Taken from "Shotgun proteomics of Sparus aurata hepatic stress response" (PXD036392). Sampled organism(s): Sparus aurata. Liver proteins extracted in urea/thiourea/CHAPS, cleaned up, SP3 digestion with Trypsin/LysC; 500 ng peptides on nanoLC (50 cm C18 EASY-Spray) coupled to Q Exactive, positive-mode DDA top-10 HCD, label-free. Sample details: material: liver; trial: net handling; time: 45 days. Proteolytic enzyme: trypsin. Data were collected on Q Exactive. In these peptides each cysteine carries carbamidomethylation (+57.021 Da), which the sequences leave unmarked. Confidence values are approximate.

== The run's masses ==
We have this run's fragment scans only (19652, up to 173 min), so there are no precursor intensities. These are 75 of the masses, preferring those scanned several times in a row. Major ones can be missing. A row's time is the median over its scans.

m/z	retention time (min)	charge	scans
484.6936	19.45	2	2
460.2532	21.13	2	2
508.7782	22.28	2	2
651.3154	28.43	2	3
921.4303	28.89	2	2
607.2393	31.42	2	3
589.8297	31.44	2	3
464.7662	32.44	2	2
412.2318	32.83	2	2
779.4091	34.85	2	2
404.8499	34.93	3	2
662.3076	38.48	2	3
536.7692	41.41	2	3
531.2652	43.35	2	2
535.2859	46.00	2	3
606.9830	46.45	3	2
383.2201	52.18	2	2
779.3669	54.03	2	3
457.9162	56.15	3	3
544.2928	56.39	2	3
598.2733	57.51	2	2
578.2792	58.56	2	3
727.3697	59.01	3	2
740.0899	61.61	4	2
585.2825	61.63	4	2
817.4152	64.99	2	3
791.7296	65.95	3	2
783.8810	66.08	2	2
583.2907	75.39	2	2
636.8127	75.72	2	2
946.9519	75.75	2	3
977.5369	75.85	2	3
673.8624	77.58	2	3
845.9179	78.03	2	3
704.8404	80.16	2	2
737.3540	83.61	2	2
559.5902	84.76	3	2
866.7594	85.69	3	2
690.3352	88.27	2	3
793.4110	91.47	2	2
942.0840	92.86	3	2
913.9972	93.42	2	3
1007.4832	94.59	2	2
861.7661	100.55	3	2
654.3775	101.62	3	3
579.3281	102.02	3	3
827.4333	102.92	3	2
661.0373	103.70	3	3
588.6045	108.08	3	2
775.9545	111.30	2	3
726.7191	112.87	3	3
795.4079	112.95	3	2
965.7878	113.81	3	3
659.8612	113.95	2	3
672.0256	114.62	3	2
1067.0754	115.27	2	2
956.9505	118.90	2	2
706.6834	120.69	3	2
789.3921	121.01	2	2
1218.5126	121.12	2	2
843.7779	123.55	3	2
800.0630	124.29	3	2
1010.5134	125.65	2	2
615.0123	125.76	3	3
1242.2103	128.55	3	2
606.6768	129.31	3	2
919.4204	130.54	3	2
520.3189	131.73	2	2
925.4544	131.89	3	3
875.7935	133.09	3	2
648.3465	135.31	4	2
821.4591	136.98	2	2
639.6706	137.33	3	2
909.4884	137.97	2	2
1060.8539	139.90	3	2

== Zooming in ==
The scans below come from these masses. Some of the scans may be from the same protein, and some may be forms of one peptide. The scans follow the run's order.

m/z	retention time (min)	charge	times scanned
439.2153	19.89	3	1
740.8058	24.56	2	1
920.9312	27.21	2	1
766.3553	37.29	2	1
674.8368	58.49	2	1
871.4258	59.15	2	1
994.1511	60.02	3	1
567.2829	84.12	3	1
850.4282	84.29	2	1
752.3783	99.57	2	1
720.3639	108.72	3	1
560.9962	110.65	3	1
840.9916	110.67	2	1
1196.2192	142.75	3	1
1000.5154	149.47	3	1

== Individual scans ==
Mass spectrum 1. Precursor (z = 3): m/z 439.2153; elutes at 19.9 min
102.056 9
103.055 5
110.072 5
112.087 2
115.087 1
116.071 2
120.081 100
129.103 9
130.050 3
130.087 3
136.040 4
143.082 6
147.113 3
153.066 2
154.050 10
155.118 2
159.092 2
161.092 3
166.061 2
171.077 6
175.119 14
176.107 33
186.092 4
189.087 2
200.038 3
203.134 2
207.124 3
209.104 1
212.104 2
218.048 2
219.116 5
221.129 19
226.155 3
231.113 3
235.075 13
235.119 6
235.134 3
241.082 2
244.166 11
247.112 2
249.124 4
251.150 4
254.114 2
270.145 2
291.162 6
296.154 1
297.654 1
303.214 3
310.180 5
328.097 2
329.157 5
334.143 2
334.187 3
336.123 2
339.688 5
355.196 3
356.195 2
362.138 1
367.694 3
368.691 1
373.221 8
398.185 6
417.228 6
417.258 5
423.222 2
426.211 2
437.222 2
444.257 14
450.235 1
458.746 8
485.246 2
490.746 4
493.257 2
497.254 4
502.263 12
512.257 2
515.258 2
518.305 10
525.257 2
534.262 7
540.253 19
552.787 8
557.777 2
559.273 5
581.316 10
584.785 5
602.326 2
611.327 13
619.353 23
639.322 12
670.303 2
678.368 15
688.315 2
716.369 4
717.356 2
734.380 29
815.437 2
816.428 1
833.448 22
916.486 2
Candidate: FTSM(+15.99)VDTTNKR
Estimated confidence: 99%
Explained peaks: {"120.081": "imm. F", "734.380": "y_6", "619.353": "y_5", "833.448": "y_7", "221.129": "a_2", "175.119": "y_1", "235.075": "int(SM(+15.99))", "502.263": "y_9-64^2", "518.305": "y_4", "552.787": "y_10-64^2", "458.746": "y_8-64^2", "534.262": "y_9^2", "171.077": "int(TS-18)", "417.228": "y_7^2", "417.258": "y_3", "219.116": "int(M(+15.99)V-28)", "310.180": "y_5^2", "584.785": "y_10^2", "490.746": "y_8^2", "249.124": "b_2", "716.369": "y_6-18", "303.214": "y_2", "367.694": "y_6^2", "231.113": "b_2-18", "161.092": "int(TS-28)", "717.356": "y_6-17", "815.437": "y_7-18", "525.257": "y_9-18^2", "189.087": "int(TS)", "336.123": "int(TSM(+15.99))", "247.112": "int(M(+15.99)V)", "916.486": "y_8-64", "334.143": "int(SM(+15.99)V)", "112.087": "imm. R-17", "602.326": "y_5-17", "362.138": "int(M(+15.99)VD)", "816.428": "y_7-17"}
Another precursor seems to contribute: GRDPNVPHAPTR (3+, m/z 439.57): b_3 329.157, y_3 373.221, b_4 426.211, y_4 444.257, b_5 540.253, y_5 581.316, b_6 639.322, y_6 678.368

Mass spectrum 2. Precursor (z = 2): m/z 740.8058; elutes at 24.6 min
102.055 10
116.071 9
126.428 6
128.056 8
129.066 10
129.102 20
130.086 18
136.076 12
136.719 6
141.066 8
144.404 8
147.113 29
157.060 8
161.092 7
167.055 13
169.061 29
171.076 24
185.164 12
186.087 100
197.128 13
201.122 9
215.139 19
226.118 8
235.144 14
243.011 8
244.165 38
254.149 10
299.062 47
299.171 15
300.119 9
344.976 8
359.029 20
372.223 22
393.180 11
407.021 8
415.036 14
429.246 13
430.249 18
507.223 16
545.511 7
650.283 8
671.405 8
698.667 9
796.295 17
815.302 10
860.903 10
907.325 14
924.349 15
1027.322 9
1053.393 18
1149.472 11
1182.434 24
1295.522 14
Candidate: GQIEEQCENMDK
Estimated confidence: 99%
Explained peaks: {"186.087": "b_2", "147.113": "y_1", "169.061": "b_2-17", "1182.434": "y_9", "129.102": "y_1-18", "1053.393": "y_8", "130.086": "y_1-17", "796.295": "y_6", "507.223": "y_4", "299.171": "b_3", "924.349": "y_7", "907.325": "y_7-17", "1295.522": "y_10", "393.180": "y_3", "102.055": "imm. E"}

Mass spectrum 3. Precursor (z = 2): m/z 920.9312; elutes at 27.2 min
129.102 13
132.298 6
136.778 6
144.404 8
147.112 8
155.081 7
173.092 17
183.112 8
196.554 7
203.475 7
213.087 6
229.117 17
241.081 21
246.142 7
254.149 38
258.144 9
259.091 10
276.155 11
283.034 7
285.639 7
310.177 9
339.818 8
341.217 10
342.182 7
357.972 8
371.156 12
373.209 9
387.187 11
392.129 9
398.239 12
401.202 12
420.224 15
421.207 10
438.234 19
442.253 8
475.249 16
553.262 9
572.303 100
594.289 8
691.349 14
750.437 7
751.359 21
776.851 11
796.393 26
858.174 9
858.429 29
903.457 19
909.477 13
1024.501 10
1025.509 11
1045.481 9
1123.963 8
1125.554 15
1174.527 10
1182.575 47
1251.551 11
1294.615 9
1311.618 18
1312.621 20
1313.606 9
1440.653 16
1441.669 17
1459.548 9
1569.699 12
Candidate: ATVEEEGTDISHPAQEK
Estimated confidence: 99%
Explained peaks: {"572.303": "y_5", "1182.575": "y_11", "254.149": "b_3-18", "796.393": "y_7", "241.081": "int(EE-18)", "1312.621": "y_12+i", "1311.618": "y_12", "229.117": "int(VE)", "173.092": "b_2", "475.249": "y_4", "1440.653": "y_13", "1125.554": "y_10", "691.349": "y_6-18", "909.477": "y_8", "129.102": "y_1-18", "1569.699": "y_14", "401.202": "b_4", "276.155": "y_2", "1025.509": "y_9+i", "387.187": "y_3-17", "1251.551": "b_12-18", "259.091": "int(EE)", "1024.501": "y_9", "258.144": "y_2-18", "373.209": "a_4", "147.112": "y_1", "155.081": "b_2-18"}

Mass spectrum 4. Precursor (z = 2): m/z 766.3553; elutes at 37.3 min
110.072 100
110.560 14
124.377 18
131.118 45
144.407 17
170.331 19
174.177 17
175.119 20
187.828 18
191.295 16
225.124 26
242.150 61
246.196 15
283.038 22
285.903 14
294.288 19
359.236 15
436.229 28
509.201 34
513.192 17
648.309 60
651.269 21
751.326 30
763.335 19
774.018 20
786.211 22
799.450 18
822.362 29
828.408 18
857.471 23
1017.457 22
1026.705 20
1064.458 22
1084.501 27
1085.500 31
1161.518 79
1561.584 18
Candidate: LQEPNQALESCDK
Estimated confidence: 99%
Explained peaks: {"1161.518": "y_10", "242.150": "b_2", "509.201": "y_4", "751.326": "y_6", "822.362": "y_7", "225.124": "b_2-17", "1064.458": "y_9"}

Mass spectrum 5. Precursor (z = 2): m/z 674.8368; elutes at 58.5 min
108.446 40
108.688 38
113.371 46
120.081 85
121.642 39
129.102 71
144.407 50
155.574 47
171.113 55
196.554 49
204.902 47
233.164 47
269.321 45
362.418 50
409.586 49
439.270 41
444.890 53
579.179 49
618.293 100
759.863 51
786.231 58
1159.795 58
Candidate: not identified

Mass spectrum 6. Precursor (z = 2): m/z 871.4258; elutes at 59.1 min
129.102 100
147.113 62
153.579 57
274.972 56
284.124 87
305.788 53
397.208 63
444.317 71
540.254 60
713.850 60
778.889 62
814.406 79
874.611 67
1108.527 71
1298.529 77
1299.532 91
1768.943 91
Candidate: DAPLPCDREEDIAIK
Estimated confidence: 90%
Explained peaks: {"129.102": "y_1-18", "1299.532": "b_11+i", "284.124": "b_3", "1298.529": "b_11", "444.317": "y_4", "397.208": "b_4", "147.113": "y_1"}

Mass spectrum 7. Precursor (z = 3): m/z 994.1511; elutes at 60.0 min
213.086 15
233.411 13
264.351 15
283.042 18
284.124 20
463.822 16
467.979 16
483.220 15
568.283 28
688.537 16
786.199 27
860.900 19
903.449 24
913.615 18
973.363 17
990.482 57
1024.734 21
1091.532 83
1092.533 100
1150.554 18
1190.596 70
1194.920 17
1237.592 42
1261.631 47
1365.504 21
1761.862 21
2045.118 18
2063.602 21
Candidate: GRQPEPAQSGAASPDAAQAVTSGDEAVTGVR
Estimated confidence: 90%
Explained peaks: {"1092.533": "y_11+i", "1091.532": "y_11", "1190.596": "y_12", "990.482": "y_10", "1261.631": "y_13", "1237.592": "b_13", "568.283": "b_5", "903.449": "y_9", "284.124": "int(PDA)", "1150.554": "b_12", "213.086": "int(PD)", "483.220": "int(PDAAQ)"}

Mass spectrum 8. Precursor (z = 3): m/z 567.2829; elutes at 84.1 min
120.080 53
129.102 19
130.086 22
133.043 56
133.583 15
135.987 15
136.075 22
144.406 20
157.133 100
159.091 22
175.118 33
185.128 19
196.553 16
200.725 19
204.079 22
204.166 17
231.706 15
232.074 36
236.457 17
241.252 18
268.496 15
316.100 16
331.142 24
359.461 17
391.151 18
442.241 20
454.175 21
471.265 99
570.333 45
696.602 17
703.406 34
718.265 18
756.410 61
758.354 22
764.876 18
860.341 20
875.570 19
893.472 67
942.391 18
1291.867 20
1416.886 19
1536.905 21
Candidate: ALCAVYEHWVPQAR
Estimated confidence: 90%
Explained peaks: {"157.133": "a_2", "471.265": "y_4", "893.472": "y_7", "756.410": "y_6", "133.043": "imm. C(cam)", "570.333": "y_5", "232.074": "int(CA)", "175.118": "y_1", "331.142": "int(CAV)", "159.091": "imm. W", "204.079": "int(CA-28)", "136.075": "imm. Y", "758.354": "y_12^2", "185.128": "b_2"}

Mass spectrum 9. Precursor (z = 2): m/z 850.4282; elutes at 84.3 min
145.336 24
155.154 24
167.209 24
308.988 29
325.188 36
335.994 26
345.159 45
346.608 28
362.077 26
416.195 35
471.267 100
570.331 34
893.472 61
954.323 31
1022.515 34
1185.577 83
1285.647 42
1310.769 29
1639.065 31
Same neutral mass as scan 8, at another charge and at about the same time. The peaks in common include that scan's y_4, y_5 and y_7.
Candidate: ALCAVYEHWVPQAR
Estimated confidence: 90%
Explained peaks: {"471.267": "y_4", "1185.577": "y_9", "893.472": "y_7", "345.159": "b_3", "325.188": "int(VPQ)", "416.195": "b_4", "570.331": "y_5", "1022.515": "y_8"}

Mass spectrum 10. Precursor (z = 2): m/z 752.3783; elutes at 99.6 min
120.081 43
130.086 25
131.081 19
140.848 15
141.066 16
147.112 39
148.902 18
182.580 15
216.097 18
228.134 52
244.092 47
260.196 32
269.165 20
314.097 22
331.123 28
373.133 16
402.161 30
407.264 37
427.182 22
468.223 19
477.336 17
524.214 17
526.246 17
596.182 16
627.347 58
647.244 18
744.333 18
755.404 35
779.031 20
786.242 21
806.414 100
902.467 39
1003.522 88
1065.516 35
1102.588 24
Candidate: ASQDVTFQGYFIK
Estimated confidence: 99%
Explained peaks: {"1003.522": "y_8", "627.347": "y_5", "244.092": "int(QD)", "120.081": "imm. F", "147.112": "y_1", "902.467": "y_7", "407.264": "y_3", "755.404": "y_6", "260.196": "y_2", "402.161": "b_4", "331.123": "int(SQD)", "130.086": "y_1-17", "1102.588": "y_9", "131.081": "a_2", "216.097": "int(SQ)", "141.066": "b_2-18"}

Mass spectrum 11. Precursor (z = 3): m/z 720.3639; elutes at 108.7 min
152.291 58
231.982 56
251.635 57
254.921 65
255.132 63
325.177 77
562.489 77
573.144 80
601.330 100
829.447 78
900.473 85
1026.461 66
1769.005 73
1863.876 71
Candidate: FRFTPPPGVSEDDLDLTPR
Estimated confidence: 60%
Explained peaks: {"601.330": "y_5", "900.473": "b_8", "829.447": "y_7", "325.177": "b_5^2"}

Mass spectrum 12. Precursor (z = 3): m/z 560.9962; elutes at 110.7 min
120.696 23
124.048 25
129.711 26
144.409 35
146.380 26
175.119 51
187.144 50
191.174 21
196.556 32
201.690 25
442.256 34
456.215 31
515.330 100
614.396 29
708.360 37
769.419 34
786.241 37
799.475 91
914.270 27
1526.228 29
Candidate: TLQQANLLNAVIVQR
Estimated confidence: 90%
Explained peaks: {"515.330": "y_4", "799.475": "y_7", "175.119": "y_1", "187.144": "a_2", "769.419": "b_7", "614.396": "y_5"}

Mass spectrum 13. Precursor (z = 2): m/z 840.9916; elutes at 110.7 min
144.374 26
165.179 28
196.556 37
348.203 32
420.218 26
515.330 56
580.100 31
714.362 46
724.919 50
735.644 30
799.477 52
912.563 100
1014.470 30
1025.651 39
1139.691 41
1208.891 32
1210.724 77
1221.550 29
Candidate: TLQQANLLNAVIVQR
Estimated confidence: 90%
Explained peaks: {"912.563": "y_8", "1210.724": "y_11", "515.330": "y_4", "799.477": "y_7", "1139.691": "y_10", "1025.651": "y_9"}

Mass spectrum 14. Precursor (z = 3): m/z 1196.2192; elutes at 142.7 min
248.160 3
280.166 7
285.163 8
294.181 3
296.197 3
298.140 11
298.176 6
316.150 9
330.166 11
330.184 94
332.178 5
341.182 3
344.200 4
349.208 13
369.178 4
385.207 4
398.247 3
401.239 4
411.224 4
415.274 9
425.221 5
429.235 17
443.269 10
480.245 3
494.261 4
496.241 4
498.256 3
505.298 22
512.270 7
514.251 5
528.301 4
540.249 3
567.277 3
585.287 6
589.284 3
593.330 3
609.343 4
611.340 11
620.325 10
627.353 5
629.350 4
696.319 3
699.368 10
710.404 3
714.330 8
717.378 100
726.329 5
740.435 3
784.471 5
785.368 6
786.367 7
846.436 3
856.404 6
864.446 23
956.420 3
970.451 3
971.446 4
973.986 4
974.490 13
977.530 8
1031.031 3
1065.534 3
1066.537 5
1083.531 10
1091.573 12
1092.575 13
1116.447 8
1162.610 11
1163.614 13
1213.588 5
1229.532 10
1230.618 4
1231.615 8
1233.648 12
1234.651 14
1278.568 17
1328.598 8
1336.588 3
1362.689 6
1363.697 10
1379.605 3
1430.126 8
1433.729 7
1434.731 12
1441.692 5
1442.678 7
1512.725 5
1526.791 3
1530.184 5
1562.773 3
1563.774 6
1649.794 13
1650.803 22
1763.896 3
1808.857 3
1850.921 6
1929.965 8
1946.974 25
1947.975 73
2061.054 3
Candidate: VSELVTVTSDPYEACQSAHALVICTEWDMFK
Estimated confidence: 99%
Explained peaks: {"1650.803": "y_13+i", "429.235": "b_4", "1278.568": "y_21^2", "1649.794": "y_13", "611.340": "b_6-18", "298.140": "b_3-18", "1229.532": "y_9", "316.150": "b_3", "1430.126": "y_24^2", "1328.598": "y_10", "1116.447": "y_8", "1512.725": "y_12", "425.221": "y_3", "1530.184": "y_26^2", "726.329": "y_5", "1441.692": "y_11", "629.350": "b_6", "401.239": "a_4", "411.224": "b_4-18", "528.301": "b_5", "710.404": "b_7-18", "956.420": "y_7", "294.181": "y_2", "1379.605": "y_23^2", "540.249": "y_4"}

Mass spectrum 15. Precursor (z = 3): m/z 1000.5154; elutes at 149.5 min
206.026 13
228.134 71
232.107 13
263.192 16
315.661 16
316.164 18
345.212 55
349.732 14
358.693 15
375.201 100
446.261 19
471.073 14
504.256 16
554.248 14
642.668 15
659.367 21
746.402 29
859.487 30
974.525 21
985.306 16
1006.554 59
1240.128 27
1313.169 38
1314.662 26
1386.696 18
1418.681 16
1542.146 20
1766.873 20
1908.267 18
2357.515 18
Candidate: NLFFSTDIDSAIRDADLVFISVNTPTK
Estimated confidence: 90%
Explained peaks: {"375.201": "b_3", "228.134": "b_2", "1006.554": "y_9", "345.212": "y_3", "1313.169": "y_24^2", "859.487": "y_8", "746.402": "y_7", "659.367": "y_6", "446.261": "y_4", "1386.696": "y_25^2", "504.256": "b_4-18"}

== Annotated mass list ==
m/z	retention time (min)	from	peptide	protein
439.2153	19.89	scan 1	FTSM(+15.99)VDTTNKR	Uncharacterized protein (A0A671X3S2)
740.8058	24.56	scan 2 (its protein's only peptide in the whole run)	GQIEEQCENMDK	PRPF6 (rests on one peptide)
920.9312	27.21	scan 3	ATVEEEGTDISHPAQEK	Uncharacterized protein (A0A671UC62)
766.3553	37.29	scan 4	LQEPNQALESCDK	FKBP4
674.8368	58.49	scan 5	unknown	-
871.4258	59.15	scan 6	DAPLPCDREEDIAIK	Uncharacterized protein (A0A671UC62)
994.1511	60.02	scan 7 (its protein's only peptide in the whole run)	GRQPEPAQSGAASPDAAQAVTSGDEAVTGVR	MOV10 (rests on one peptide)
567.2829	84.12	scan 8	ALCAVYEHWVPQAR	UGDH
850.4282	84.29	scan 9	ALCAVYEHWVPQAR	UGDH
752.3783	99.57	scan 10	ASQDVTFQGYFIK	Uncharacterized protein (A0A671X3S2)
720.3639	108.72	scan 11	FRFTPPPGVSEDDLDLTPR (uncertain)	Uncharacterized protein (A0A671X3S2), if the peptide is right
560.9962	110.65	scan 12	TLQQANLLNAVIVQR	NSFL1C
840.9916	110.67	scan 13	TLQQANLLNAVIVQR	NSFL1C
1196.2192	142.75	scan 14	VSELVTVTSDPYEACQSAHALVICTEWDMFK	UGDH
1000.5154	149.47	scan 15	NLFFSTDIDSAIRDADLVFISVNTPTK	UGDH

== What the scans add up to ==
- Scans 1 and 10: 2 peptides of Uncharacterized protein (LOC115574503, A0A671X3S2). These scans cover residues 209-219 and 385-397 of its 507 residues. Scan 11 may belong here too.
- Scans 3 and 6: 2 peptides of Uncharacterized protein (LOC115568978, A0A671UC62). These scans cover residues 305-321 and 433-447 of its 1398 residues.
- Scans 8, 9, 14 and 15: 3 peptides of UDP-glucose 6-dehydrogenase (UGDH, A0A671TG73). These scans cover residues 68-94, 194-207 and 393-423 of its 496 residues.